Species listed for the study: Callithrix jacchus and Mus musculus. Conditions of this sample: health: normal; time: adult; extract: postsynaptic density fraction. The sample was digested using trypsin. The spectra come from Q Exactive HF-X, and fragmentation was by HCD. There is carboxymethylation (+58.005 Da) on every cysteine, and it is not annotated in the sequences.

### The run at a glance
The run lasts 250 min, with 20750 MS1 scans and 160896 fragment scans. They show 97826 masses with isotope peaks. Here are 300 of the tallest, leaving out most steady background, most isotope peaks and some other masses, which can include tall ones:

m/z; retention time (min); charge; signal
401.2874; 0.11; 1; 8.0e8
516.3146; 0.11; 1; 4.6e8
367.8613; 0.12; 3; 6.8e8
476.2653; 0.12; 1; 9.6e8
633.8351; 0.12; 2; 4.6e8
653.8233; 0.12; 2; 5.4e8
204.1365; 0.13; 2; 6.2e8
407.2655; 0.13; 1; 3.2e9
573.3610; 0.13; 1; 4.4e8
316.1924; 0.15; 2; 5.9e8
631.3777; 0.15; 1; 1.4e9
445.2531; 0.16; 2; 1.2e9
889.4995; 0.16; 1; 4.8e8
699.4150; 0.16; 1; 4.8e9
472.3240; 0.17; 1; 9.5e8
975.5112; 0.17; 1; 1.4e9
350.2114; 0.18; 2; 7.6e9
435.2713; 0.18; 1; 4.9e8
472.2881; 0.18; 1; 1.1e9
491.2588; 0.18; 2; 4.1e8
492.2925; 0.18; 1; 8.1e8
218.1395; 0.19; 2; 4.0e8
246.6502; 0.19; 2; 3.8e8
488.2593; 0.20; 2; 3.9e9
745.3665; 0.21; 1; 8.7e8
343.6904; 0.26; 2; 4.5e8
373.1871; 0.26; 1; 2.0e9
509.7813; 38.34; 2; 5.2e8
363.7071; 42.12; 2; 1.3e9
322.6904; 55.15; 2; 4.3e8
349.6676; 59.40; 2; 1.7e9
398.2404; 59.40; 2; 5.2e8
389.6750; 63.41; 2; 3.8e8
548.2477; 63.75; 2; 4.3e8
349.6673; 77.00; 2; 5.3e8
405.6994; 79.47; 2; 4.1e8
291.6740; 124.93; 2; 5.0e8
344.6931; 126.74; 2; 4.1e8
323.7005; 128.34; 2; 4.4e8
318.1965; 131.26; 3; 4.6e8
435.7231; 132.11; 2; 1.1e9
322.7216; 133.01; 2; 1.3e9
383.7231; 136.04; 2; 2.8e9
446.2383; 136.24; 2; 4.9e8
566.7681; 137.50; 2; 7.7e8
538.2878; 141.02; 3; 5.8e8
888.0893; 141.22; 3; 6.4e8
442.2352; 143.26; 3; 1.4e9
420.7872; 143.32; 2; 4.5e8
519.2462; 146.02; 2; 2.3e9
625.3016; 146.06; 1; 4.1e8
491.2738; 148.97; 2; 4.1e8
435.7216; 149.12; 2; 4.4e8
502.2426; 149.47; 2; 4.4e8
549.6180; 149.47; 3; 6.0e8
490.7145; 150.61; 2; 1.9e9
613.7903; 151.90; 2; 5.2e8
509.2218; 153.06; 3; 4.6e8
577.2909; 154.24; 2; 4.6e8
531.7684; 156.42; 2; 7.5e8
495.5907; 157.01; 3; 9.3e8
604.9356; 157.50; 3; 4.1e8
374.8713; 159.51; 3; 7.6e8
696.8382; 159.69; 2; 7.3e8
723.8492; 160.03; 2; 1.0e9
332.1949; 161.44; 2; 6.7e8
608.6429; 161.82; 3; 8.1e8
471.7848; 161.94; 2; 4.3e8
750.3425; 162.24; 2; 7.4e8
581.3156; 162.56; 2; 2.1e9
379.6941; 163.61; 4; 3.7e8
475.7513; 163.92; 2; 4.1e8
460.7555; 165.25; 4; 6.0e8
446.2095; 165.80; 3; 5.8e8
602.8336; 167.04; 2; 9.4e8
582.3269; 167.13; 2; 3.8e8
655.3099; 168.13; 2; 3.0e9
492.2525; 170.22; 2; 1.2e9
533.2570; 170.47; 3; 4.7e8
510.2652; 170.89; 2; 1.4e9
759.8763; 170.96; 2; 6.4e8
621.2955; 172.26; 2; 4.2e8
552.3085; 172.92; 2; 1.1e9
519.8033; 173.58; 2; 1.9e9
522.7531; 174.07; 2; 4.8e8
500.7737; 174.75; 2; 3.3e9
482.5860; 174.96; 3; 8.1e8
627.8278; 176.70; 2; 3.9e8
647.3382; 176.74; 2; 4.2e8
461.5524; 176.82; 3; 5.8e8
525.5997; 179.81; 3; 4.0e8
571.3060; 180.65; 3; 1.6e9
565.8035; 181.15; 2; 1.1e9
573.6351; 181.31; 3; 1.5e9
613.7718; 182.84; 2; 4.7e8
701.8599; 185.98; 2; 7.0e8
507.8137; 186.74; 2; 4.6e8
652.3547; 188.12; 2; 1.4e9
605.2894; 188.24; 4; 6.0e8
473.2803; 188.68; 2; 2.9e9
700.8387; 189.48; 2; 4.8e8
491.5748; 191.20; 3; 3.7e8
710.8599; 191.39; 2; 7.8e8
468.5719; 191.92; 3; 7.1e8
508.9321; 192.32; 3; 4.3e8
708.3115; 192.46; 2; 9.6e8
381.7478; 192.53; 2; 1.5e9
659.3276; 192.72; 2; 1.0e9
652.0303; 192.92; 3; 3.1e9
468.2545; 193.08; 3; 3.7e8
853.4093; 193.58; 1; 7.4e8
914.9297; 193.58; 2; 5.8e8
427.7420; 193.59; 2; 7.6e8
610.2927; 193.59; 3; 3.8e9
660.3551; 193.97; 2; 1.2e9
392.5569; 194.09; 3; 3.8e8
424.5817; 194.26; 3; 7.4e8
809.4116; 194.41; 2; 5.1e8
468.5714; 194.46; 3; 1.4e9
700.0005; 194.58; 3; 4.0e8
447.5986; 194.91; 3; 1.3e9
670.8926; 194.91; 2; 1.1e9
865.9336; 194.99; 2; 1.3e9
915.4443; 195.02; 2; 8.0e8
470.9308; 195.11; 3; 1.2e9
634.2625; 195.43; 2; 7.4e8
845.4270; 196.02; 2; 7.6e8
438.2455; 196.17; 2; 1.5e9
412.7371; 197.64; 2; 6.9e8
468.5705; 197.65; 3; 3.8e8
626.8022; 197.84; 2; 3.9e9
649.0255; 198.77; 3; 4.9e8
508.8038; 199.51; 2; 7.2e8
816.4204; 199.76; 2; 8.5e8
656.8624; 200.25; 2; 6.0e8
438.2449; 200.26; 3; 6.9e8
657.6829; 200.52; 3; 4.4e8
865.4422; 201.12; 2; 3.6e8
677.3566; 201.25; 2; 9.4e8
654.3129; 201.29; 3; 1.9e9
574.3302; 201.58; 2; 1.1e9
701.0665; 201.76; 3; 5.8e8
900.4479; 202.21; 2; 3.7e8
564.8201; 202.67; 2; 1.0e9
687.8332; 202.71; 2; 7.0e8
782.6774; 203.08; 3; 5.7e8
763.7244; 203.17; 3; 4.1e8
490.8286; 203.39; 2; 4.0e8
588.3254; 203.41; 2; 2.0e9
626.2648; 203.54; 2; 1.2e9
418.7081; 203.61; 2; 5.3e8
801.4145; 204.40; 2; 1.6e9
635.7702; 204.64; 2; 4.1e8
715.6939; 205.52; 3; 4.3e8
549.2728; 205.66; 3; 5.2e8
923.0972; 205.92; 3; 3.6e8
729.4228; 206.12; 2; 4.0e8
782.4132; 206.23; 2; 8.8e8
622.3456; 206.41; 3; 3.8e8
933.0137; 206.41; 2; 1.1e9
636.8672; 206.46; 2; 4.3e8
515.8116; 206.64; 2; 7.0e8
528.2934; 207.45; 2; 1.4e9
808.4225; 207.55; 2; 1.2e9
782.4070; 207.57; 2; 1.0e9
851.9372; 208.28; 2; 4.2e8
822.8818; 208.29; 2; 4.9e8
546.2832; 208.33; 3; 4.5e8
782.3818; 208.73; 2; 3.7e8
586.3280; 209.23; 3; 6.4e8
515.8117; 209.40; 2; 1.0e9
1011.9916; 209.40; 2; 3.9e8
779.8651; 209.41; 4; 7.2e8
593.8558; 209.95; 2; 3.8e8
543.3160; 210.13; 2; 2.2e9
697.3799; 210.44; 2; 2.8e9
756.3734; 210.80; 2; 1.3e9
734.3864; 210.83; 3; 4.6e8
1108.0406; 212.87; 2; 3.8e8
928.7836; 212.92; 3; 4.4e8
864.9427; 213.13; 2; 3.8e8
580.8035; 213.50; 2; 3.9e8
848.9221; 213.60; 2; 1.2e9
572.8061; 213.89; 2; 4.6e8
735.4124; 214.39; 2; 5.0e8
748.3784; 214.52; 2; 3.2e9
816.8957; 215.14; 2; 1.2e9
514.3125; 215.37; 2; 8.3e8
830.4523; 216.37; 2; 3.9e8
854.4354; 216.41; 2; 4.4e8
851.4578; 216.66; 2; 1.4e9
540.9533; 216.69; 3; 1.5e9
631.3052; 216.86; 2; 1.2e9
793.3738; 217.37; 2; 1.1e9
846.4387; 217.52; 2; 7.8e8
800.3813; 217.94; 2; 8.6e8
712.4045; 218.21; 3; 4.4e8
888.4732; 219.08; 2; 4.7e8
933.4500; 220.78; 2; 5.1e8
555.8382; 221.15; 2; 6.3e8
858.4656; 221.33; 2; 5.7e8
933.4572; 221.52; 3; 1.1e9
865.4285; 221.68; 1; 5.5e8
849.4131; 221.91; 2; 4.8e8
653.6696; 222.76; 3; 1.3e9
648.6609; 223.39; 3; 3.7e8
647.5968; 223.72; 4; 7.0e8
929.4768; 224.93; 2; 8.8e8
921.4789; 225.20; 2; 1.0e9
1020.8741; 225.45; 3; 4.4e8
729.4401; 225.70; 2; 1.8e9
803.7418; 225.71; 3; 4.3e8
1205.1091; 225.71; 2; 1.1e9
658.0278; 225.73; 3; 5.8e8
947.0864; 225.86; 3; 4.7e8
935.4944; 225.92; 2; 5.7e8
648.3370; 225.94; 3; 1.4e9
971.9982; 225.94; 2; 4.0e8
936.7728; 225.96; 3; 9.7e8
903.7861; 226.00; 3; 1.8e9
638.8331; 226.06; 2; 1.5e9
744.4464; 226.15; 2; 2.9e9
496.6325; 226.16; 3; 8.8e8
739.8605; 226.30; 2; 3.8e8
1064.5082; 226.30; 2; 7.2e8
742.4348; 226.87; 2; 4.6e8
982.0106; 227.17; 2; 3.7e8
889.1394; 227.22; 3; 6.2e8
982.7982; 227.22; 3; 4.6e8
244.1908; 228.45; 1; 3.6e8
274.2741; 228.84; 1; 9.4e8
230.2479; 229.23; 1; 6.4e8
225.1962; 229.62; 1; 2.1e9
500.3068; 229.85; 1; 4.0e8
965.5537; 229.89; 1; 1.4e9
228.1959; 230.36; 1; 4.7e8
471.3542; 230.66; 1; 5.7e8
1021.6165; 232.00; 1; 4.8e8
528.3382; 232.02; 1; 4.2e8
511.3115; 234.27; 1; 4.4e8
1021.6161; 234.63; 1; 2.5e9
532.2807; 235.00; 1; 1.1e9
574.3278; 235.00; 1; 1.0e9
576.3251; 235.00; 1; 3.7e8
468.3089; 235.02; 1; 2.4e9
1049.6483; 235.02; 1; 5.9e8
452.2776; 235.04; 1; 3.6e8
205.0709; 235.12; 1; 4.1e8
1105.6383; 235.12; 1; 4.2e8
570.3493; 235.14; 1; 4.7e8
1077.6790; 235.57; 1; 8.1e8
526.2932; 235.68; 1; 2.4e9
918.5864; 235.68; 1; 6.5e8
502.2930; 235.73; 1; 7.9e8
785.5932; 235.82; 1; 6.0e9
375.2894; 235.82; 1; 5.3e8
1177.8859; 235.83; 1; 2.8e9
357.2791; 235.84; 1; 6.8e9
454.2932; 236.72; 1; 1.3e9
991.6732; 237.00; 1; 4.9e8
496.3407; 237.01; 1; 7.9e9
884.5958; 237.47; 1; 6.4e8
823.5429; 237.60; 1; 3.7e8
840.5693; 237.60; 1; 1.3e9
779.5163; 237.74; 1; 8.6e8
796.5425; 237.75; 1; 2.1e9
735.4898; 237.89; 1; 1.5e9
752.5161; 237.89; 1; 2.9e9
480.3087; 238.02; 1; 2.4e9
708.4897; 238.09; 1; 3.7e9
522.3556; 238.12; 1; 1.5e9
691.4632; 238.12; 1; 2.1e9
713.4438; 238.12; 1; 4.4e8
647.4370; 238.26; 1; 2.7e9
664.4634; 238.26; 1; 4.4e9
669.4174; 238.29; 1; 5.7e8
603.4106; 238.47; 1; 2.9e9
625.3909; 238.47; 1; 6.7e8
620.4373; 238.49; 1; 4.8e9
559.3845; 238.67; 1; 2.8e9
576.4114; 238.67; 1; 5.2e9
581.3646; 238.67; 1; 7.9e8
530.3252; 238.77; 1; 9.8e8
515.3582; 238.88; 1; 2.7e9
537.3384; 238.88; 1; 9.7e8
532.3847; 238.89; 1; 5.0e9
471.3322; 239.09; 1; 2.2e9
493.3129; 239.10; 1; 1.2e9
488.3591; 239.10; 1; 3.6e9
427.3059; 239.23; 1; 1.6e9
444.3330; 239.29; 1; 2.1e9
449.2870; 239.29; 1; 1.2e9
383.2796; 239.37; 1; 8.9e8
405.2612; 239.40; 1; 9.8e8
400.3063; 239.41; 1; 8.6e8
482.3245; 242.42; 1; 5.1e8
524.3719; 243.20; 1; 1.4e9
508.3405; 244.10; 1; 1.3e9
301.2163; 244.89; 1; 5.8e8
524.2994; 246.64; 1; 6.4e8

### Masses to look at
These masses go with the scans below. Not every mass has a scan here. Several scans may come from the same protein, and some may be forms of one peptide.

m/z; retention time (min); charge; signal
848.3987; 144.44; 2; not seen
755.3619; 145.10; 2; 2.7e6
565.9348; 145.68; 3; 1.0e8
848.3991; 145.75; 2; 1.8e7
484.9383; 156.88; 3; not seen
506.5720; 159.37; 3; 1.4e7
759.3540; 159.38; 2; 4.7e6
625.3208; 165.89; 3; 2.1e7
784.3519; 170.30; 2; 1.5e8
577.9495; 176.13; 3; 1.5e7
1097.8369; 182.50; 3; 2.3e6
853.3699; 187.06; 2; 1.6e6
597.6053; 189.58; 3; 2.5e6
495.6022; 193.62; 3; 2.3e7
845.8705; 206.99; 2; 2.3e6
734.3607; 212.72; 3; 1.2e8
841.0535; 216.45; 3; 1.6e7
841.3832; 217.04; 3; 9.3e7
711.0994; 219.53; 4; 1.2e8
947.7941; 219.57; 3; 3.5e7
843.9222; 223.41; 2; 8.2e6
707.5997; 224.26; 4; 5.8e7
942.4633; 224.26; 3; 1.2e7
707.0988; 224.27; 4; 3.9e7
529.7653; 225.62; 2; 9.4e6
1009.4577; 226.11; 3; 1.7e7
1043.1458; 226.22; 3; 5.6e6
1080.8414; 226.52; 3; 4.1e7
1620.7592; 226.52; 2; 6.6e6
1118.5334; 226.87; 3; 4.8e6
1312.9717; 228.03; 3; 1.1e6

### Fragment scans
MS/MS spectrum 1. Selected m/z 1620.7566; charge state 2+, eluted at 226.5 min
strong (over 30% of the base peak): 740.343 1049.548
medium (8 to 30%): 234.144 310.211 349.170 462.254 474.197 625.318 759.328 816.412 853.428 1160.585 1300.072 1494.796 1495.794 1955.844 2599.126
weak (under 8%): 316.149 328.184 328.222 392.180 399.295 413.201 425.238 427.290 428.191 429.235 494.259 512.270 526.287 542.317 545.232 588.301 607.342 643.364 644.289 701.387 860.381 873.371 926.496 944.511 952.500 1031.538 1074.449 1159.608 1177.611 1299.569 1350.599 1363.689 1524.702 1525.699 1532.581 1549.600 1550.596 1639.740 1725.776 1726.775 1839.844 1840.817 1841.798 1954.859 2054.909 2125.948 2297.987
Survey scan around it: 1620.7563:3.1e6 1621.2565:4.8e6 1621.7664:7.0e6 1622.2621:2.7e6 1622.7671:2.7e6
Annotation: {"y9": 1049.548, "y6": 740.343, "y5": 625.318, "y7": 853.428, "b3-H2O": 310.211, "y3": 349.170, "y2": 234.144, "y10-NH3": 1160.585, "internal PGFGD": 474.197, "y4": 462.254, "internal PVID": 425.238, "y10": 1177.611, "internal PVIDY": 588.301, "y11": 1363.689, "y12 iso1": 1525.699, "internal VDTP": 413.201, "y9-H2O": 1031.538, "b6": 643.364, "internal VDT": 316.149, "y12": 1524.702, "y14 iso1": 1726.775, "y23 2+": 1299.569, "y16": 1954.859, "b3": 328.222, "internal IDY": 392.180, "internal PVIDYI": 701.387, "internal TIVD": 429.235, "internal IVD": 328.184, "b4": 427.290, "b9": 944.511, "internal PGFGDA": 545.232, "b5": 542.317, "a4": 399.295, "y14": 1725.776, "y8": 952.500, "b9-H2O": 926.496}
ID: LTIVDTPGFGDAVDNSNCWQPVIDYIDSK
Match confidence: 99%
Lower-ranked matches: none in contention
Source protein: Septin (SEPT7, U3EJL5)

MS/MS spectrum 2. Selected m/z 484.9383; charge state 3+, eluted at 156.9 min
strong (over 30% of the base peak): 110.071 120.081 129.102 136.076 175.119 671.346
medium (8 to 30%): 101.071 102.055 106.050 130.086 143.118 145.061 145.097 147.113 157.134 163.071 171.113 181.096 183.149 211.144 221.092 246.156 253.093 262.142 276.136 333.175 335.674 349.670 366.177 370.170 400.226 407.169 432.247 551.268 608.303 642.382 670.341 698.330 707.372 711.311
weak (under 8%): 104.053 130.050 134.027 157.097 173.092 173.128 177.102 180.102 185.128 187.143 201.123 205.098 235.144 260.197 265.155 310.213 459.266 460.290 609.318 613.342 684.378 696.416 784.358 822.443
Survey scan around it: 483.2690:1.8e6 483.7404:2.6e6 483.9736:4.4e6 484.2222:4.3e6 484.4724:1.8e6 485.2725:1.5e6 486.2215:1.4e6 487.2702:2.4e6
Annotation: {"imm F": 120.081, "imm H": 110.071, "y1-H2O": 129.102, "y6": 642.382, "b5": 698.330, "b4": 551.268, "y1": 147.113, "b4 2+": 276.136, "imm E": 102.055, "imm Q": 101.071, "a5": 670.341, "y1-NH3": 130.086, "y4": 432.247, "y3": 333.175, "y2": 262.142, "b5 2+": 349.670, "internal PIV": 310.213}
ID: RHEQFIPIVADK
Match confidence: 99%
Lower-ranked matches: none in contention
Source protein: Proline rich coiled-coil 2C (PRRC2C, A0A5F4VYK3)

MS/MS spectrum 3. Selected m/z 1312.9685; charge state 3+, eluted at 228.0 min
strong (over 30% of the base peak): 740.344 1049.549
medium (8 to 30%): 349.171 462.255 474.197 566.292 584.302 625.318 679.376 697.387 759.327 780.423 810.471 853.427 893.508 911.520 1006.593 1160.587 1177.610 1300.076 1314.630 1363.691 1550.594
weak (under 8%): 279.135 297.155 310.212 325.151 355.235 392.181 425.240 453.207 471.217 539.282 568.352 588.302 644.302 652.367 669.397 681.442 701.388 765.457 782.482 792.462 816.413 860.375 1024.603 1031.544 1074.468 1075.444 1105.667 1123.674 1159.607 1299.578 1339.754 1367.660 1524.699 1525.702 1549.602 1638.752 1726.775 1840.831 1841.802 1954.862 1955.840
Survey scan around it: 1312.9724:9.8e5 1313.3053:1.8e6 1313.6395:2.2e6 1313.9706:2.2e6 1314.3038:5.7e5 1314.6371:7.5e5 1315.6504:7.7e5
Relative to scan 1, this peptide measures about 696.39 Da heavier. Recurring here: scan 1's y6, y7, y9, y10, y11, y12, y16 and y23 2+. Shifted by that mass: scan 1's b3 to 1024.603 (b10 here), b4 to 1123.674 (b11 here), b6 to 1339.754 (b13 here).
Annotation: {"y9": 1049.549, "y6": 740.344, "b9-H2O": 893.508, "y3": 349.171, "y5": 625.318, "y7": 853.427, "b7": 697.387, "b10-H2O": 1006.593, "b8": 810.471, "b6-H2O": 566.292, "y10-NH3": 1160.587, "b6": 584.302, "y23 2+ iso1": 1300.076, "y4": 462.255, "b9": 911.520, "y10": 1177.610, "b7-H2O": 679.376, "y11": 1363.691, "internal PGFGD": 474.197, "b5-H2O": 453.207, "y12 iso1": 1525.702, "internal PVID": 425.240, "internal PVIDY": 588.302, "y12": 1524.699, "y16": 1954.862, "y9-H2O": 1031.544, "b8-H2O": 792.462, "y23 2+": 1299.578, "internal PVI": 310.212, "b11": 1123.674, "a7": 669.397, "b4-H2O": 325.151, "y13": 1638.752, "b10": 1024.603, "a8": 782.482, "internal PVIDYI": 701.388, "b11-H2O": 1105.667, "b5": 471.217, "internal QLL": 355.235, "internal IDY": 392.181, "b13": 1339.754, "y10-H2O": 1159.607}
ID: EGGVQLLLTIVDTPGFGDAVDNSNCWQPVIDYIDSK
Match confidence: 99%
Lower-ranked matches: none in contention
Source protein: Septin (SEPT7, U3EJL5)

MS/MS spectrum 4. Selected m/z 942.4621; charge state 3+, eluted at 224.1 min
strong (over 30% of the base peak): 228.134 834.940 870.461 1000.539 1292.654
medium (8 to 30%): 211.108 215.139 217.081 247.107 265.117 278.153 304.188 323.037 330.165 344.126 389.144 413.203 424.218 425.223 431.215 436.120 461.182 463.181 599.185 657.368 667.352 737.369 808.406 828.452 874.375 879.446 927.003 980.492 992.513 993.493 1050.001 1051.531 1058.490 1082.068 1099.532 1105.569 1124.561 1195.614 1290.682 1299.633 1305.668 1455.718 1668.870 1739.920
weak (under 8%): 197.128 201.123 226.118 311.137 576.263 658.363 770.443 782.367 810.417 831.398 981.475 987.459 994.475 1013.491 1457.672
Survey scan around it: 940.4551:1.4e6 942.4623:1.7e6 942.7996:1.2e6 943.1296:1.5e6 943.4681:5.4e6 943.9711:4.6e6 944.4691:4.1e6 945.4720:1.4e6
Annotation: {"b2": 228.134, "y15 2+": 834.940, "y18 2+": 1000.539, "y16 2+": 870.461, "y15": 1668.870, "y8": 992.513, "y19 2+": 1082.068, "y17 2+": 927.003, "b2-NH3": 211.108, "y5": 667.352, "y22 2+": 1299.633, "y3": 425.223, "internal CCL": 436.120, "y16": 1739.920, "b3": 389.144, "y2": 278.153, "internal CCLY": 599.185, "y6": 782.367, "b18-H2O 2+": 1013.491}
ID: VQCCLYFIAPSGHGLKPLDIEFMK
Match confidence: 99%
Lower-ranked matches: none in contention
Source protein: Septin (SEPT7, U3EJL5)

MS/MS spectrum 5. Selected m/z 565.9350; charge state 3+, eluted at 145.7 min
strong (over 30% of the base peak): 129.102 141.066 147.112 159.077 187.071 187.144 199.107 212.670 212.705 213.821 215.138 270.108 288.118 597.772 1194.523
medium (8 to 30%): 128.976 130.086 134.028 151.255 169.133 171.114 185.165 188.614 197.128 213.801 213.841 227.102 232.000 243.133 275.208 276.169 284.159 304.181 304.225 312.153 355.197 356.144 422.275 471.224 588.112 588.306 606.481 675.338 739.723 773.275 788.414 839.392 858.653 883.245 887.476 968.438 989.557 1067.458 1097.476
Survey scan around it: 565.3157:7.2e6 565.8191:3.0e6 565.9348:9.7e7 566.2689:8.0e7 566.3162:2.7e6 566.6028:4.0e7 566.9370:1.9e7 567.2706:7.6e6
Annotation: {"y1-H2O": 129.102, "b2": 187.071, "a2": 159.077, "y9": 1194.523, "b3-H2O": 270.108, "b3": 288.118, "y9 2+": 597.772, "y1": 147.112, "y8": 1097.476, "y2": 275.208, "y7": 968.438, "y6": 839.392, "internal PEE": 356.144, "y1-NH3": 130.086, "y3": 422.275, "internal PEECQQ": 773.275}
ID: ADTLTPEECQQFKK
Match confidence: 99%
Lower-ranked matches: none in contention
Source protein: Septin (SEPT7, U3EJL5)

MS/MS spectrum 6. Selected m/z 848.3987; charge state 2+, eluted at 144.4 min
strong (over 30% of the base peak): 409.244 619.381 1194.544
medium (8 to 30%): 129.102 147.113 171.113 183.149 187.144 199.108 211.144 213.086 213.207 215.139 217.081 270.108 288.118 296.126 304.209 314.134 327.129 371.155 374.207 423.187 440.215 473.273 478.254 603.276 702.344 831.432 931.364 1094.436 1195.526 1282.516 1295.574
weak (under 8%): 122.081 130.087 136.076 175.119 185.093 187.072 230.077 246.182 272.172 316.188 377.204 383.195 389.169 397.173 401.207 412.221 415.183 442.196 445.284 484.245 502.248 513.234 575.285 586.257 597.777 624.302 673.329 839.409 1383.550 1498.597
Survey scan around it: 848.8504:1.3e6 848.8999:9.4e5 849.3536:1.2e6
Same neutral mass as scan 5, in a different charge state. Shared peaks include that scan's b2, b3, y1, y6, y9 and y9 2+.
Annotation: {"y9": 1194.544, "b3": 288.118, "y1": 147.113, "b3-H2O": 270.108, "y1-H2O": 129.102, "y10": 1295.574, "b4-H2O": 383.195, "b5": 502.248, "y1-NH3": 130.087, "b4": 401.207, "b5-H2O": 484.245, "y6": 839.409, "y9 2+": 597.777, "internal TLT": 316.188, "b2": 187.072}
ID: ADTLTPEECQQFKK
Match confidence: 90%
Lower-ranked matches: none in contention
Source protein: Septin (SEPT7, U3EJL5)

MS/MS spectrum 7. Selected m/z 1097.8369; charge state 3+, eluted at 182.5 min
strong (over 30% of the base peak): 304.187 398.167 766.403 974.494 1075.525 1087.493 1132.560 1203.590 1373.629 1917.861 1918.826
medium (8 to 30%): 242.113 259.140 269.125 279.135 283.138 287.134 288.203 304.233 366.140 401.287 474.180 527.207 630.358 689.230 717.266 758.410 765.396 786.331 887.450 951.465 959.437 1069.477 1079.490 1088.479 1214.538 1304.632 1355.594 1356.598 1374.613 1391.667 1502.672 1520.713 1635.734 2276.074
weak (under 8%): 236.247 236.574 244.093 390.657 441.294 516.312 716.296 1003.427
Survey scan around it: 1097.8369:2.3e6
Annotation: {"y10": 1132.560, "y11": 1203.590, "y8": 974.494, "y18": 1917.861, "b14": 1373.629, "internal PGQD": 398.167, "y9": 1075.525, "b4": 287.134, "y12": 1304.632, "y3": 401.287, "y13": 1391.667, "y6": 758.410, "internal GSP": 242.113, "y5": 630.358, "y15": 1635.734, "y14": 1520.713, "b4-H2O": 269.125, "y28 2+": 1502.672, "a4": 259.140, "b14-NH3": 1356.598, "y7": 887.450, "y2": 288.203, "y18 2+": 959.437, "b14-H2O": 1355.594, "internal PGQ": 283.138, "internal PGQDE": 527.207, "internal PSSSD": 474.180, "y4": 516.312, "internal DQ": 244.093}
ID: AAGSPSSSDQDEKLPGQDESTAGTSEQNDILR picked at isotope +1
Match confidence: 99%
Lower-ranked matches: none in contention
Source protein: Proline rich coiled-coil 2C (PRRC2C, A0A5F4VYK3)

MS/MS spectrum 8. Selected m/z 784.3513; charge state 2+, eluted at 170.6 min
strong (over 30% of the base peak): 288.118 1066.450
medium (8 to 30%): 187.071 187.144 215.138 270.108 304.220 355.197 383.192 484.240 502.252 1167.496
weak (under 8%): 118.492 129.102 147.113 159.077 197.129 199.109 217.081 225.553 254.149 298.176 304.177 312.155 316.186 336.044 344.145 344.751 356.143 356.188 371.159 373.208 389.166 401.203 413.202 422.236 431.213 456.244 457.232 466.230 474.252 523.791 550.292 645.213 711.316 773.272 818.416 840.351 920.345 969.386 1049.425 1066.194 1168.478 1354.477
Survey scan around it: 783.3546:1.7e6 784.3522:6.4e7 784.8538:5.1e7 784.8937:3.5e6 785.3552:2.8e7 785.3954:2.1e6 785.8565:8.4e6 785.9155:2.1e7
Compared with scan 6, this peptide measures about 128.09 Da lighter. The peaks in common include that scan's b2, b3, b4, b5 and y1. Moved by the same mass: scan 6's y6 to 711.316 (y5 here), y9 to 1066.450 (y8 here), y10 to 1167.496 (y9 here).
Annotation: {"y8": 1066.450, "b3": 288.118, "b3-H2O": 270.108, "y9": 1167.496, "internal TL": 215.138, "internal TL-CO": 187.144, "b5": 502.252, "b5-H2O": 484.240, "b2": 187.071, "b4-H2O": 383.192, "internal TLT": 316.186, "b4": 401.203, "internal DT": 217.081, "y6": 840.351, "internal PEECQQ": 773.272, "y5": 711.316, "y7": 969.386, "y1": 147.113, "y8-NH3": 1049.425, "internal PEE": 356.143, "a4": 373.208, "internal TLT-H2O": 298.176, "y1-H2O": 129.102, "y4": 550.292, "y3": 422.236, "internal TL-H2O": 197.129, "a2": 159.077, "a5": 474.252, "internal PEECQ": 645.213, "internal TP": 199.109, "internal DTLT": 431.213}
ID: ADTLTPEECQQFK
Match confidence: 99%
Lower-ranked matches: none in contention
Source protein: Septin (SEPT7, U3EJL5)

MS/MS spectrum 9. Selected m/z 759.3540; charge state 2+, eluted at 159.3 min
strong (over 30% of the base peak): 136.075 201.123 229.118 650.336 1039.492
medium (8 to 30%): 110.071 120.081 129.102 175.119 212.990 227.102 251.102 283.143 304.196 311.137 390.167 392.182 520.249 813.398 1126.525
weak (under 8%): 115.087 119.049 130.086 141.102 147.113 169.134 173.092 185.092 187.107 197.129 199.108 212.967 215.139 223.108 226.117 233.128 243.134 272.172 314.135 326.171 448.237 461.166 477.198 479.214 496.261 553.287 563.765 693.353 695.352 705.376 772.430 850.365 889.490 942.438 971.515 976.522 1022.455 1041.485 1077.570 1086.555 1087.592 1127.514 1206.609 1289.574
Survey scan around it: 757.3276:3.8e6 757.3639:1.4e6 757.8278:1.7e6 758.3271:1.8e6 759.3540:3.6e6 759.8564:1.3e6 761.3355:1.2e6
Annotation: {"imm Y": 136.075, "y6": 650.336, "y9": 1039.492, "a2": 201.123, "b2": 229.118, "y7": 813.398, "y10": 1126.525, "internal PE": 227.102, "b3": 392.182, "y1": 175.119, "internal YS": 251.102, "imm H": 110.071, "internal PEY": 390.167, "y9 2+": 520.249, "internal SPE": 314.135, "internal YSPE": 477.198, "y8": 942.438, "internal SP": 185.092, "internal PE-CO": 199.108, "internal YS-CO": 223.108, "b4": 479.214, "y5": 553.287, "y11": 1289.574, "y10 2+": 563.765, "b9": 1022.455, "y4": 496.261, "b7-H2O": 850.365}
ID: DLYSPEYPGPSHR
Match confidence: 99%
Lower-ranked matches: none in contention
Source protein: Septin (SEPT7, U3EJL5)

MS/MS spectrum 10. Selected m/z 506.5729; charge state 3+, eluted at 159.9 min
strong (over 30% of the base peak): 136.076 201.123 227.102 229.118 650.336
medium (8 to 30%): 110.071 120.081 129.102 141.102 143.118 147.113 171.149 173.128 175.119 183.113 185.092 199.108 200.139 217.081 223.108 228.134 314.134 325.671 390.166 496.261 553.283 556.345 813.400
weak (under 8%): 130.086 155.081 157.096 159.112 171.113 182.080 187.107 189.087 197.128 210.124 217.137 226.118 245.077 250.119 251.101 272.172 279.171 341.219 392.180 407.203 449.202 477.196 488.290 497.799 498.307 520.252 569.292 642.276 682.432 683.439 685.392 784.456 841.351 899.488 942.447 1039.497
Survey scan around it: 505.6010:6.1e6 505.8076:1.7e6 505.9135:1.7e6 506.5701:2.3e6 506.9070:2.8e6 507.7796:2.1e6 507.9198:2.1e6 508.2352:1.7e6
Same neutral mass as scan 9, in a different charge state. Shared peaks include that scan's y1, y4, y5, y6, y7, y8, y9 and y9 2+.
Annotation: {"a2": 201.123, "imm Y": 136.076, "y6": 650.336, "internal PE": 227.102, "b2": 229.118, "y1": 175.119, "imm H": 110.071, "internal SPE": 314.134, "y7": 813.400, "internal PEY": 390.166, "internal PE-CO": 199.108, "y5": 553.283, "y6 2+": 325.671, "internal SP": 185.092, "internal YS-CO": 223.108, "y4": 496.261, "y9 2+": 520.252, "y7 2+": 407.203, "y8": 942.447, "internal SP-CO": 157.096, "internal YS": 251.101, "y9": 1039.497, "internal YSPE": 477.196, "internal PG": 155.081, "b3": 392.180}
ID: DLYSPEYPGPSHR
Match confidence: 99%
Lower-ranked matches: none in contention
Source protein: Septin (SEPT7, U3EJL5)

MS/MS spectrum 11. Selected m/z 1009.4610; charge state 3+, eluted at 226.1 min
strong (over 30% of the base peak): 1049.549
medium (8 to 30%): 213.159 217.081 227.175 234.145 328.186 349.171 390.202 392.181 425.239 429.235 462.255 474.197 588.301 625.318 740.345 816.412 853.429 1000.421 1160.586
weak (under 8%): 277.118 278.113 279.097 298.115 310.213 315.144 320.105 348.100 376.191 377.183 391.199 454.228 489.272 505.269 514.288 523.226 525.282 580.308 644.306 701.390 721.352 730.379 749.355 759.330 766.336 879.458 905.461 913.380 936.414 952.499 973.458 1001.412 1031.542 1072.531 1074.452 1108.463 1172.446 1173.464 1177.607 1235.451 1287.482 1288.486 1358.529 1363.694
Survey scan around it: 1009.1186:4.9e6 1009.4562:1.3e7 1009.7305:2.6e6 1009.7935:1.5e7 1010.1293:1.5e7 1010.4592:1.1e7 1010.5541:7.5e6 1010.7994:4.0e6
Compared with scan 1, the neutral mass is about 214.14 Da lighter. The peaks in common include that scan's y4, y5, y6, y7, y8, y9, y10 and y11. Shifted by that mass: scan 1's b4 to 213.159 (b2 here), b5 to 328.186 (b3 here), b6 to 429.235 (b4 here), b9 to 730.379 (b7 here).
Annotation: {"y9": 1049.549, "y6": 740.345, "y7": 853.429, "y5": 625.318, "y10-NH3": 1160.586, "y2": 234.145, "y3": 349.171, "b4": 429.235, "internal PVID": 425.239, "internal PVIDY": 588.301, "b2": 213.159, "b3": 328.186, "internal DT": 217.081, "internal PGFGD": 474.197, "internal IDY": 392.181, "y4": 462.255, "b11": 1072.531, "y10": 1177.607, "y9 2+": 525.282, "y11": 1363.694, "internal WQ": 315.144, "y8": 952.499, "b10": 973.458, "internal PVIDYI": 701.390, "internal PVI": 310.213, "b7": 730.379, "y9-H2O": 1031.542, "internal CW-CO": 320.105, "y10-H2O 2+": 580.308, "internal DY": 279.097, "internal CW": 348.100}
ID: IVDTPGFGDAVDNSNCWQPVIDYIDSK
Match confidence: 99%
Lower-ranked matches: none in contention
Source protein: Septin (SEPT7, U3EJL5)

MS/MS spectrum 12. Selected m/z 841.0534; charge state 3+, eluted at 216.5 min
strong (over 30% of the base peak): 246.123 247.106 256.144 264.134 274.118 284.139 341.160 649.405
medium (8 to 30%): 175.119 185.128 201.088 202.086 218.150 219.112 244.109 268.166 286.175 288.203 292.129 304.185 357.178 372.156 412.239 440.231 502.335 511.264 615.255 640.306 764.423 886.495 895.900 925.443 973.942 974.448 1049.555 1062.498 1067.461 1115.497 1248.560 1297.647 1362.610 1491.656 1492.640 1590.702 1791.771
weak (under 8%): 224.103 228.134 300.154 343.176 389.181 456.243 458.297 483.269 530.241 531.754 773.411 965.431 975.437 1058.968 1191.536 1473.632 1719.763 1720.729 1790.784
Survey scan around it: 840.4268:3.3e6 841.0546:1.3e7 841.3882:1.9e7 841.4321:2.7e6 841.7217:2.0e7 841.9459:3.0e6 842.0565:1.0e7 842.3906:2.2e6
Annotation: {"a2": 264.134, "internal PW-CO": 256.144, "internal PW": 284.139, "internal PWG": 341.160, "b2-H2O": 274.118, "y5": 649.405, "y8": 1062.498, "y7": 925.443, "y12": 1491.656, "b2": 292.129, "y10": 1248.560, "internal PWGV": 440.231, "y1": 175.119, "y17 2+ iso1": 974.448, "y11": 1362.610, "b5-NH3": 615.255, "internal PWGVAE": 640.306, "y2": 288.203, "internal AE": 201.088, "y15 2+": 895.900, "y17 2+": 973.942, "y4": 502.335, "y6": 764.423, "b3-NH3": 372.156, "y19 2+": 1115.497, "y13": 1590.702, "internal PWGVA": 511.264, "internal GVAE": 357.178, "internal WG": 244.109, "y9": 1191.536, "y15": 1790.784, "y14": 1719.763, "y12-H2O": 1473.632, "y17-NH3 2+": 965.431, "internal VAE": 300.154, "y8 2+": 531.754, "internal WGV": 343.176, "internal GVA": 228.134, "b3": 389.181}
ID: QYPWGVAEVENGEHCDFTILR
Match confidence: 99%
Lower-ranked matches: none in contention
Source protein: Septin (SEPT7, U3EJL5)

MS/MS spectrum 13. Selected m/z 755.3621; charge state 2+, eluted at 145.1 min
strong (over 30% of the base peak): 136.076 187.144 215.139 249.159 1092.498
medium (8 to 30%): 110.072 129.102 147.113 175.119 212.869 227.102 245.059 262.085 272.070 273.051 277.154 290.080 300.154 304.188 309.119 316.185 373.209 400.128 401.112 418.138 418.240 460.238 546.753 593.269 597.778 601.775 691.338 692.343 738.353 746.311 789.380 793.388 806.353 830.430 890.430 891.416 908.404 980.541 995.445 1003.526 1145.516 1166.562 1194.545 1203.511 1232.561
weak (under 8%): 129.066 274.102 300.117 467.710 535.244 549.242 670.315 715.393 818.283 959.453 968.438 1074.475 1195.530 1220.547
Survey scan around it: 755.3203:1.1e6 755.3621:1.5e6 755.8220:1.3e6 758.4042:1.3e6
Compared with scan 6, the neutral mass is about 186.07 Da lighter. Shared peaks include scan 6's y1, y9 and y9 2+. Shifted by that mass: scan 6's b4 to 215.139 (b2 here).
Annotation: {"b2": 215.139, "a2": 187.144, "y9": 1194.545, "y1-H2O": 129.102, "y9 2+": 597.778, "y1": 147.113, "b3": 316.185, "y8 2+": 549.242, "y7": 968.438}
ID: TLTPEECQQFKK
Match confidence: 65%
Lower-ranked matches: anything else (35%)
Source protein: Septin (SEPT7, U3EJL5), if the peptide is right

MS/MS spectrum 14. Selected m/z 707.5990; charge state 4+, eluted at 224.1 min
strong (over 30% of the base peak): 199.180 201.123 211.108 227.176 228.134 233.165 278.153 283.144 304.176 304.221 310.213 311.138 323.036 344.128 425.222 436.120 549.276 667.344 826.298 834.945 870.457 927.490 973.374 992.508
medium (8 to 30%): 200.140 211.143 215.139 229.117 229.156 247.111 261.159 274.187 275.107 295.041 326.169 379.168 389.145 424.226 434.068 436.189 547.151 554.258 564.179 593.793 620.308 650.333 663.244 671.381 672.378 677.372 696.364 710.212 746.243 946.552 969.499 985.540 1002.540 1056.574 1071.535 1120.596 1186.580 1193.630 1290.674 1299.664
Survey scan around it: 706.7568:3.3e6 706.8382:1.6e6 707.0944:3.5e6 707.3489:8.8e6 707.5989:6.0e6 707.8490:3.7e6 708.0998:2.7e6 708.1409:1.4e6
Annotation: {"b2": 228.134, "y8": 992.508, "y15 2+": 834.945, "y3": 425.222, "b2-NH3": 211.108, "y5": 667.344, "internal CCL": 436.120, "y16 2+": 870.457, "b6": 826.298, "y2": 278.153, "b7": 973.374, "internal PSGHGL": 549.276, "b5": 663.244, "y9": 1120.596, "y5-NH3": 650.333, "internal QCCL": 564.179, "internal PSGHG": 436.189, "y4": 554.258, "internal PSGH": 379.168, "internal PLD": 326.169, "b3": 389.145, "a2": 200.140}
ID: VQCCLYFIAPSGHGLKPLDIEFMK picked at isotope +2
Match confidence: 99%
Lower-ranked matches: none in contention
Source protein: Septin (SEPT7, U3EJL5)

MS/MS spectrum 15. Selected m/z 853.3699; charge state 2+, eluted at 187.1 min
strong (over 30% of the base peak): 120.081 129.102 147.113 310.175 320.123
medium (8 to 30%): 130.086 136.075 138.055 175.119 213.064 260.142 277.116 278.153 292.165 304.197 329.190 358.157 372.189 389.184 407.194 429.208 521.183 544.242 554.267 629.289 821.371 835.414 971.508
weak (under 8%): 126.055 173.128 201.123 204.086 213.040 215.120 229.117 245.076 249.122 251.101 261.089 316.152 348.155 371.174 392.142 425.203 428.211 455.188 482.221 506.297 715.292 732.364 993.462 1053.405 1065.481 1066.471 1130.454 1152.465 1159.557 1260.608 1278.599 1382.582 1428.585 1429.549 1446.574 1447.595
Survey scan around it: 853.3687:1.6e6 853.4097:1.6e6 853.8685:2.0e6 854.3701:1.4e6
Annotation: {"y1-H2O": 129.102, "imm F": 120.081, "y1": 147.113, "y2": 278.153, "y1-NH3": 130.086, "b3": 389.184, "precursor-CH4SO 2+": 821.371, "y4": 554.267, "y3": 407.194, "b2": 260.142, "y8-CH4SO": 993.462, "b9": 1152.465, "b3-H2O": 371.174, "b8": 1053.405, "y11": 1446.574, "y11-NH3 2+": 715.292, "y11-NH3": 1429.549, "b11": 1428.585}
ID: KMEMEM[Oxidation]EQVFEMK
Match confidence: 75%
Lower-ranked matches: KMEM[Oxidation]EMEQVFEMK (25%)
Source protein: Septin (SEPT7, U3EJL5)

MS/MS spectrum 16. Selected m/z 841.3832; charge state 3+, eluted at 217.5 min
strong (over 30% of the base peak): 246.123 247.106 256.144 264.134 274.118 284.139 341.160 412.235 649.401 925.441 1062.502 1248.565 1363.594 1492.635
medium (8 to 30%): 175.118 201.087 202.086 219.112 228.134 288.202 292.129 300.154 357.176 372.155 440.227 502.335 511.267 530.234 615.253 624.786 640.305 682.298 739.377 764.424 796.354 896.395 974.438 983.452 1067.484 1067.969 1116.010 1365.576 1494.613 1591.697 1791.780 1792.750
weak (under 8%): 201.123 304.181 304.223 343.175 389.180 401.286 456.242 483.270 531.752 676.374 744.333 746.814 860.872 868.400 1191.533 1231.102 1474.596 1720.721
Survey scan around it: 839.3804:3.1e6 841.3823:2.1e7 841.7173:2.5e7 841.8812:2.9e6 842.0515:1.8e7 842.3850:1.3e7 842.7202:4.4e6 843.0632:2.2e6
Compared with scan 12, this peptide measures about 0.99 Da heavier. The peaks in common include scan 12's y4, y5, y6, y7, y8, y8 2+, y9 and y10. Shifted by that mass, divided by the ion's charge: that scan's y11 to 1363.594, y12 to 1492.635, y13 to 1591.697, y15 to 1791.780, y15 2+ to 896.395.
Annotation: {"a2": 264.134, "internal PW": 284.139, "internal PWG": 341.160, "internal PW-CO": 256.144, "b2-H2O": 274.118, "y10": 1248.565, "y11": 1363.594, "y12": 1492.635, "y5": 649.401, "y7": 925.441, "y8": 1062.502, "y17 2+": 974.438, "b2": 292.129, "y1": 175.118, "internal PWGV": 440.227, "y15 2+": 896.395, "b5-NH3": 615.253, "y19 2+": 1116.010, "internal PWGVAE": 640.305, "y11 2+": 682.298, "internal AE": 201.087, "y6": 764.424, "y15": 1791.780, "b3-NH3": 372.155, "internal GVAE": 357.176, "y13": 1591.697, "y10 2+": 624.786, "y18 2+": 1067.484, "y13 2+": 796.354, "internal VAE": 300.154, "internal PWGVA": 511.267, "y2": 288.202, "y4": 502.335, "internal GVA": 228.134, "y3": 401.286, "y8 2+": 531.752, "internal WGV": 343.175, "y14 2+": 860.872, "y9": 1191.533, "y12 2+": 746.814, "b3": 389.180}
ID: QYPWGVAEVEN[Deamidated]GEHCDFTILR
Match confidence: 99%
Lower-ranked matches: none in contention
Source protein: Septin (SEPT7, U3EJL5)

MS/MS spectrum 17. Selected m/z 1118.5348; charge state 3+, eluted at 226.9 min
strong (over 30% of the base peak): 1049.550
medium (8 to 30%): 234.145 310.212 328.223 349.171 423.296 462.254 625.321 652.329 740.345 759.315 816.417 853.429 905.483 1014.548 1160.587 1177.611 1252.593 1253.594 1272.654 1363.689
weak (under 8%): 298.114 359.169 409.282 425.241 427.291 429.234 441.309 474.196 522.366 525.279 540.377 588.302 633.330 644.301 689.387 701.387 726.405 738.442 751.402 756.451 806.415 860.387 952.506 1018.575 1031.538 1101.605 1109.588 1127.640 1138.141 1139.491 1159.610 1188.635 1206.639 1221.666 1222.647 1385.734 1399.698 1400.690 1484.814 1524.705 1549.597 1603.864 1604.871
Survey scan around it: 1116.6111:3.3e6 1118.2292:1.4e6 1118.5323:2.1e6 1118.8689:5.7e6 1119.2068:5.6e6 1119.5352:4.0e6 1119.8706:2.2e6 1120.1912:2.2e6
Relative to scan 1, this peptide measures about 113.08 Da heavier. Recurring here: that scan's y5, y6, y7, y8, y9, y10, y11 and y12. Moved by the same mass: scan 1's b3 to 441.309 (b4 here), b4 to 540.377 (b5 here), b6 to 756.451 (b7 here).
Annotation: {"y9": 1049.550, "y6": 740.345, "y7": 853.429, "y5": 625.321, "b3-H2O": 310.212, "y3": 349.171, "y2": 234.145, "y10-NH3": 1160.587, "b3": 328.223, "y11": 1363.689, "y4": 462.254, "b4-H2O": 423.296, "y10": 1177.611, "b7": 756.451, "internal PVID": 425.241, "internal PGFGD": 474.196, "internal PVIDY": 588.302, "b7-H2O": 738.442, "b4": 441.309, "internal LTIV": 427.291, "y12": 1524.705, "y8": 952.506, "y9-H2O": 1031.538, "y10-H2O": 1159.610, "y9 2+": 525.279, "internal PVIDYI": 701.387, "b5-H2O": 522.366, "internal TIVD": 429.234, "internal PGFG": 359.169, "b5": 540.377}
ID: LLTIVDTPGFGDAVDNSNCWQPVIDYIDSK
Match confidence: 99%
Lower-ranked matches: none in contention
Source protein: Septin (SEPT7, U3EJL5)

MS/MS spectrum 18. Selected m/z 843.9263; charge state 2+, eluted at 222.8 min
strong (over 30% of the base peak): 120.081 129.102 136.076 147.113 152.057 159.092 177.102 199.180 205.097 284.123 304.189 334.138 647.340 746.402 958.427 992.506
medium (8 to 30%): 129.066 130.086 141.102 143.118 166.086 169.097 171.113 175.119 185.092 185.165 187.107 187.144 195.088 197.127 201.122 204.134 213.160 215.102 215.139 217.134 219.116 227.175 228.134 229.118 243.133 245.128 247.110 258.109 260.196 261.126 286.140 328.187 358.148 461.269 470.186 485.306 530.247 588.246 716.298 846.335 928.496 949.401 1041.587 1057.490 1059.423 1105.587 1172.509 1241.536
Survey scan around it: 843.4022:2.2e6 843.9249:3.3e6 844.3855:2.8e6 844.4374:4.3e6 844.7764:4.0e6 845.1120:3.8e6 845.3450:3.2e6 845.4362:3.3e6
Annotation: {"imm F": 120.081, "b2": 205.097, "a2": 177.102, "y1-H2O": 129.102, "y7": 647.340, "y8": 746.402, "b3": 334.138, "y1": 147.113, "y10": 992.506, "y2-NH3": 187.107, "y2": 204.134, "y1-NH3": 130.086, "y5": 461.269, "internal GLG": 228.134, "internal VGE": 286.140, "y11-CH4SO": 1041.587, "y11": 1105.587}
ID: GFEFTLM[Oxidation]VVGESGLGK
Match confidence: 99%
Lower-ranked matches: none in contention
Source protein: Septin (SEPT7, U3EJL5) (or a close relative)

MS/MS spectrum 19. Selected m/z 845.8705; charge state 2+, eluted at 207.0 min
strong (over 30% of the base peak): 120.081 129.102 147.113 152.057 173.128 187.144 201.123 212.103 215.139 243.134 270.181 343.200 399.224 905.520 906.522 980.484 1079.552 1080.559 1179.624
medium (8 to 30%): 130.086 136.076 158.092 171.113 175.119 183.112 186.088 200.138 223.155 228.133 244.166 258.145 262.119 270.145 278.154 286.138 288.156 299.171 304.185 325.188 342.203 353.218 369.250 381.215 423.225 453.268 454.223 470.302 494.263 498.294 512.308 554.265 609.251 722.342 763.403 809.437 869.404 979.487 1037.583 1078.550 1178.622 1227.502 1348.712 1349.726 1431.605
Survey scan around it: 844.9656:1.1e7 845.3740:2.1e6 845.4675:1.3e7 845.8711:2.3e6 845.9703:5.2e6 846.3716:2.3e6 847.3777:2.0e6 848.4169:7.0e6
Annotation: {"y1-H2O": 129.102, "imm F": 120.081, "y1": 147.113, "y1-NH3": 130.086, "y2": 278.154, "y4": 554.265}
ID: KMEMEMEQVFEMK picked at isotope +1
Match confidence: 40%
Lower-ranked matches: anything else (60%)
Source protein: Septin (SEPT7, U3EJL5), if the peptide is right

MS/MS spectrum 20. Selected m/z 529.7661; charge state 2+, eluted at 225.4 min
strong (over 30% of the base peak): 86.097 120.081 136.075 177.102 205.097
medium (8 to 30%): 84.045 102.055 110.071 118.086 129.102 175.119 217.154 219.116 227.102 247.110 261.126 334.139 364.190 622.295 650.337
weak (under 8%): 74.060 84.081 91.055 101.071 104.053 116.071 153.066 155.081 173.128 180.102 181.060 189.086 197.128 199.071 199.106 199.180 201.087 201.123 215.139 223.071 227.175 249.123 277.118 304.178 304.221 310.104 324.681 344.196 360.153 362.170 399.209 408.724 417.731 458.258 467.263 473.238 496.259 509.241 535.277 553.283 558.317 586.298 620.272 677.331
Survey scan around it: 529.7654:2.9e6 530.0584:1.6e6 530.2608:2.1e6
Compared with scan 18, the neutral mass is about 628.32 Da lighter. The peaks in common include that scan's b2 and b3. Moved by the same mass: scan 18's y8 to 118.086 (y1 here), y10 to 364.190 (y3 here).
Annotation: {"imm L/I": 86.097, "a2": 177.102, "imm F": 120.081, "b2": 205.097, "y1": 118.086, "imm E": 102.055, "y2": 217.154, "imm E-H2O": 84.045, "internal M[Oxidation]V-CO": 219.116, "internal M[Oxidation]V": 247.110, "internal LM[Oxidation]": 261.126, "y3": 364.190, "b3": 334.139, "imm T": 74.060, "b6-H2O": 677.331, "imm M": 104.053, "internal FTLM[Oxidation]": 509.241, "internal TL-H2O": 197.128, "internal FE": 277.118, "internal FT": 249.123, "internal TL": 215.139}
ID: GFEFTLM[Oxidation]VV
Match confidence: 98%
Lower-ranked matches: none in contention
Source protein: Septin (SEPT7, U3EJL5) (or a close relative)

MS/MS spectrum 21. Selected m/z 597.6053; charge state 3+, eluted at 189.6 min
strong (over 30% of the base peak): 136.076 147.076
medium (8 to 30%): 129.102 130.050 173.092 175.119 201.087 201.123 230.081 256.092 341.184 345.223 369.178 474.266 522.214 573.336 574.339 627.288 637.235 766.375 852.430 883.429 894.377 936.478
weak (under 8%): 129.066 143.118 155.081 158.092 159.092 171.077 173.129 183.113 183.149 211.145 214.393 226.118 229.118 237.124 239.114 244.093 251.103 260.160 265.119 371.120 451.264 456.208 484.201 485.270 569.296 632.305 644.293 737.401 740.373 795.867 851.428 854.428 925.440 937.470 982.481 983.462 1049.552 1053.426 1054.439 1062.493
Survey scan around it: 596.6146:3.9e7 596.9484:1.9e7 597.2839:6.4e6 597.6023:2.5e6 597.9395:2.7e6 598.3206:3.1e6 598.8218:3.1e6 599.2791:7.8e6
Annotation: {"imm Y": 136.076, "y1": 175.119, "y4": 637.235, "y7": 894.377, "y3": 522.214, "b5": 485.270, "y1-NH3": 158.092, "b6": 632.305, "internal GAD": 244.093, "imm W": 159.092}
ID: KGADIM[Oxidation]YTGTVDCWR picked at isotope +1
Match confidence: 80%
Lower-ranked matches: anything else (20%)
Source protein: ADP/ATP translocase (SLC25A6, U3CNV1), if the peptide is right

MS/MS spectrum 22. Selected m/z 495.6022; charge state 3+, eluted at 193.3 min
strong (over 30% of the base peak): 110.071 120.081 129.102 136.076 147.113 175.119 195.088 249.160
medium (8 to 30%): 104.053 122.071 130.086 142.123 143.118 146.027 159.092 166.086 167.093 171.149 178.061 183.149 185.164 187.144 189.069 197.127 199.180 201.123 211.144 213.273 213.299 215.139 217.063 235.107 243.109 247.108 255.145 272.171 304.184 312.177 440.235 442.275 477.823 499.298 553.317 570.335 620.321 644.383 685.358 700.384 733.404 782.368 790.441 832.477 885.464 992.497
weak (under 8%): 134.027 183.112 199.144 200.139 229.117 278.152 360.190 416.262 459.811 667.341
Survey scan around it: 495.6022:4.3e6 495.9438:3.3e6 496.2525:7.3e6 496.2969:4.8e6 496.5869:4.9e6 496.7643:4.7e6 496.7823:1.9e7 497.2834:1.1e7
Against scan 4, this peptide measures about 1340.58 Da lighter. The peaks in common include scan 4's y2, y5, y6 and y8.
Annotation: {"imm F": 120.081, "y1-H2O": 129.102, "imm H": 110.071, "y1": 147.113, "b2": 195.088, "y1-NH3": 130.086, "a2": 167.093, "imm M": 104.053, "y6": 782.368, "y8": 992.497, "y2": 278.152, "y5": 667.341}
ID: GHGLKPLDIEFMK
Match confidence: 90%
Lower-ranked matches: none in contention
Source protein: Septin (SEPT7, U3EJL5)

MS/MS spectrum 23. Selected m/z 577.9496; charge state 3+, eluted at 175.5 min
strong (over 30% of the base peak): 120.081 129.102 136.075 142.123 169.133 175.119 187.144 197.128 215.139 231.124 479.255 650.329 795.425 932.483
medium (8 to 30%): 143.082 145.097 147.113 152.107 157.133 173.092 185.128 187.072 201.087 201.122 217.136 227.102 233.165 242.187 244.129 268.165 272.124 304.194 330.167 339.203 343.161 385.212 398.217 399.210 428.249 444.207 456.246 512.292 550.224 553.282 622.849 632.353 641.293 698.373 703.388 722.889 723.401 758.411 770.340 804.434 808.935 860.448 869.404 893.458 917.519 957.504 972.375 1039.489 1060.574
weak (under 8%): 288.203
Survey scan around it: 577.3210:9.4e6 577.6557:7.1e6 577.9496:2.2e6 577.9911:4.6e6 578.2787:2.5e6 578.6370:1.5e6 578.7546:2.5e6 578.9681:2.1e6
Relative to scan 10, this peptide measures about 214.13 Da heavier. Recurring here: that scan's y1, y5, y6 and y9.
Annotation: {"a2": 187.144, "y6": 650.329, "b2-H2O": 197.128, "imm Y": 136.075, "y1": 175.119, "b2": 215.139, "y3": 399.210, "internal PEYPGP": 641.293, "y5": 553.282, "y9": 1039.489, "b3": 330.167}
ID: LTDLYSPEYPGPSHR
Match confidence: 99%
Lower-ranked matches: none in contention
Source protein: Septin (SEPT7, U3EJL5)

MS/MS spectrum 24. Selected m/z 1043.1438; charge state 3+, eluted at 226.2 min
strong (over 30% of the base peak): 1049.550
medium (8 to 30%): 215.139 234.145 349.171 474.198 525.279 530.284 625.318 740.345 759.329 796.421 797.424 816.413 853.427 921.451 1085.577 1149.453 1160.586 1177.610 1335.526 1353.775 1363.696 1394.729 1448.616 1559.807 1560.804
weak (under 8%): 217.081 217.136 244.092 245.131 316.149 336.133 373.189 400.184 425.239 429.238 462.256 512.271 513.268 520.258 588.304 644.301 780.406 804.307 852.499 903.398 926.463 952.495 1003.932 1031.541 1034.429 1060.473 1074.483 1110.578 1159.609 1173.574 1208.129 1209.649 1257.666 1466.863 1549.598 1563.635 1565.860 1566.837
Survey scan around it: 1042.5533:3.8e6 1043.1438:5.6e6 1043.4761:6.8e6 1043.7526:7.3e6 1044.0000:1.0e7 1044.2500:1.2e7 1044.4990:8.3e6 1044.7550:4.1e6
Against scan 11, this peptide measures about 101.05 Da heavier. Recurring here: scan 11's y5, y6, y7, y8, y9, y9 2+, y10 and y11. Moved by the same mass: that scan's b3 to 429.238 (b4 here), b4 to 530.284 (b5 here), b11 to 1173.574 (b12 here).
Annotation: {"y9": 1049.550, "y6": 740.345, "y7": 853.427, "b2": 215.139, "y10-NH3": 1160.586, "y5": 625.318, "y3": 349.171, "y2": 234.145, "y10": 1177.610, "b5": 530.284, "y11": 1363.696, "y9 2+": 525.279, "internal PGFGD": 474.198, "internal VDT": 316.149, "internal PVID": 425.239, "internal PVIDY": 588.304, "y4": 462.256, "internal DT": 217.081, "y9-H2O": 1031.541, "b5-H2O": 512.271, "internal GDA": 244.092, "y8": 952.495, "internal AVDN": 400.184, "y10-H2O": 1159.609, "b12": 1173.574, "b4": 429.238}
ID: TIVDTPGFGDAVDNSNCWQPVIDYIDSK
Match confidence: 99%
Lower-ranked matches: none in contention
Source protein: Septin (SEPT7, U3EJL5)

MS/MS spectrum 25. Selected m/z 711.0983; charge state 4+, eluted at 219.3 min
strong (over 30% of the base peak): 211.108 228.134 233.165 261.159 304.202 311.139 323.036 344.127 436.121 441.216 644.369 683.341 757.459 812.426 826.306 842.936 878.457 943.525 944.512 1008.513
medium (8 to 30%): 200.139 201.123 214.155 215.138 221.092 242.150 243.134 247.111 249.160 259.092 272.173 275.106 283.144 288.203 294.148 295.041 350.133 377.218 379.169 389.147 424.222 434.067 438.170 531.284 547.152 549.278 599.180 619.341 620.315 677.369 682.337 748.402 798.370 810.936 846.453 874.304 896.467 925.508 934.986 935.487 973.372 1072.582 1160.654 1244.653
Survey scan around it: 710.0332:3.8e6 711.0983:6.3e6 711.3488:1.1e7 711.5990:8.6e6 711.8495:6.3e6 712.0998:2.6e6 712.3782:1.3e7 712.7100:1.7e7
Compared with scan 4, this peptide measures about 16.00 Da heavier. Recurring here: scan 4's b2 and b3. Moved by the same mass: that scan's y2 to 294.148, y3 to 441.216, y5 to 683.341, y6 to 798.370, y8 to 1008.513.
Annotation: {"b2": 228.134, "y15 2+": 842.936, "internal CCL": 436.121, "y8": 1008.513, "b2-NH3": 211.108, "y8-CH4SO": 944.512, "y16 2+": 878.457, "y3": 441.216, "b6": 826.306, "y5": 683.341, "y15-CH4SO 2+": 810.936, "y2": 294.148, "b7": 973.372, "internal PSGHGL": 549.278, "y16-CH4SO 2+": 846.453, "y3-CH4SO": 377.218, "a2": 200.139, "internal LYF": 424.222, "y5-CH4SO": 619.341, "internal PSGH": 379.169, "b3": 389.147, "internal CLY": 438.170, "y6": 798.370, "internal CCLY": 599.180}
ID: VQCCLYFIAPSGHGLKPLDIEFM[Oxidation]K
Match confidence: 90%
Lower-ranked matches: none in contention
Source protein: Septin (SEPT7, U3EJL5)

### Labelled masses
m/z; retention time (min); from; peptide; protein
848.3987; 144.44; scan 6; ADTLTPEECQQFKK; SEPT7
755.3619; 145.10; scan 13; TLTPEECQQFKK (uncertain); SEPT7, if the peptide is right
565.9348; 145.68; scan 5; ADTLTPEECQQFKK; SEPT7
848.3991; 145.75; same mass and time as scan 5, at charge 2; ADTLTPEECQQFKK; SEPT7
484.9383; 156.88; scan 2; RHEQFIPIVADK; PRRC2C
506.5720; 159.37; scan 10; DLYSPEYPGPSHR; SEPT7
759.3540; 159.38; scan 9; DLYSPEYPGPSHR; SEPT7
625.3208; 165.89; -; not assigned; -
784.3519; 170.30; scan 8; ADTLTPEECQQFK; SEPT7
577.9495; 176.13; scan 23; LTDLYSPEYPGPSHR; SEPT7
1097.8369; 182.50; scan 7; AAGSPSSSDQDEKLPGQDESTAGTSEQNDILR picked at isotope +1; PRRC2C
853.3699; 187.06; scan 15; KMEMEM[Oxidation]EQVFEMK (site uncertain); SEPT7
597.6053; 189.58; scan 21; KGADIM[Oxidation]YTGTVDCWR picked at isotope +1 (uncertain); SLC25A6, if the peptide is right
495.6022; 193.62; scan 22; GHGLKPLDIEFMK; SEPT7
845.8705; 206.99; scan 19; KMEMEMEQVFEMK picked at isotope +1 (only a guess); SEPT7, if the peptide is right
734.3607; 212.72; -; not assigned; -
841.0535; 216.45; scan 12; QYPWGVAEVENGEHCDFTILR; SEPT7
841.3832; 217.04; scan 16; QYPWGVAEVEN[Deamidated]GEHCDFTILR; SEPT7
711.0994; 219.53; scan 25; VQCCLYFIAPSGHGLKPLDIEFM[Oxidation]K; SEPT7
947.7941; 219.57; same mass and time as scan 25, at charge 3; VQCCLYFIAPSGHGLKPLDIEFM[Oxidation]K; SEPT7
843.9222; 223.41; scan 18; GFEFTLM[Oxidation]VVGESGLGK; SEPT7 (or a close relative)
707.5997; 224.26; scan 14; VQCCLYFIAPSGHGLKPLDIEFMK picked at isotope +2; SEPT7
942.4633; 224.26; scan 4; VQCCLYFIAPSGHGLKPLDIEFMK; SEPT7
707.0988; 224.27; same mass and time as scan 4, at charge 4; VQCCLYFIAPSGHGLKPLDIEFMK; SEPT7
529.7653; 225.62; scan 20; GFEFTLM[Oxidation]VV; SEPT7 (or a close relative)
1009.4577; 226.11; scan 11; IVDTPGFGDAVDNSNCWQPVIDYIDSK; SEPT7
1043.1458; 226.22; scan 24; TIVDTPGFGDAVDNSNCWQPVIDYIDSK; SEPT7
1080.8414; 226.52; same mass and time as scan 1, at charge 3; LTIVDTPGFGDAVDNSNCWQPVIDYIDSK; SEPT7
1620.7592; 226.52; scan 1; LTIVDTPGFGDAVDNSNCWQPVIDYIDSK; SEPT7
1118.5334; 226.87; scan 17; LLTIVDTPGFGDAVDNSNCWQPVIDYIDSK; SEPT7
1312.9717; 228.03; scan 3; EGGVQLLLTIVDTPGFGDAVDNSNCWQPVIDYIDSK; SEPT7

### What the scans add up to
- Scans 1, 3, 4, 5, 6, 8, 9, 10, 11, 12, 14, 15, 16, 17, 18, 20, 22, 23, 24 and 25: 15 peptides of Septin (SEPT7, U3EJL5). These scans cover residues 47-62, 71-85, 101-136, 157-180, 195-208, 265-285 and 351-363 of its 436 residues. 2 of the peptides could also come from a close relative. Scans 13 and 19 may belong here too.
- Scans 2 and 7: 2 peptides of Proline rich coiled-coil 2C (PRRC2C, A0A5F4VYK3). These scans cover residues 186-217 and 1395-1406 of its 2897 residues.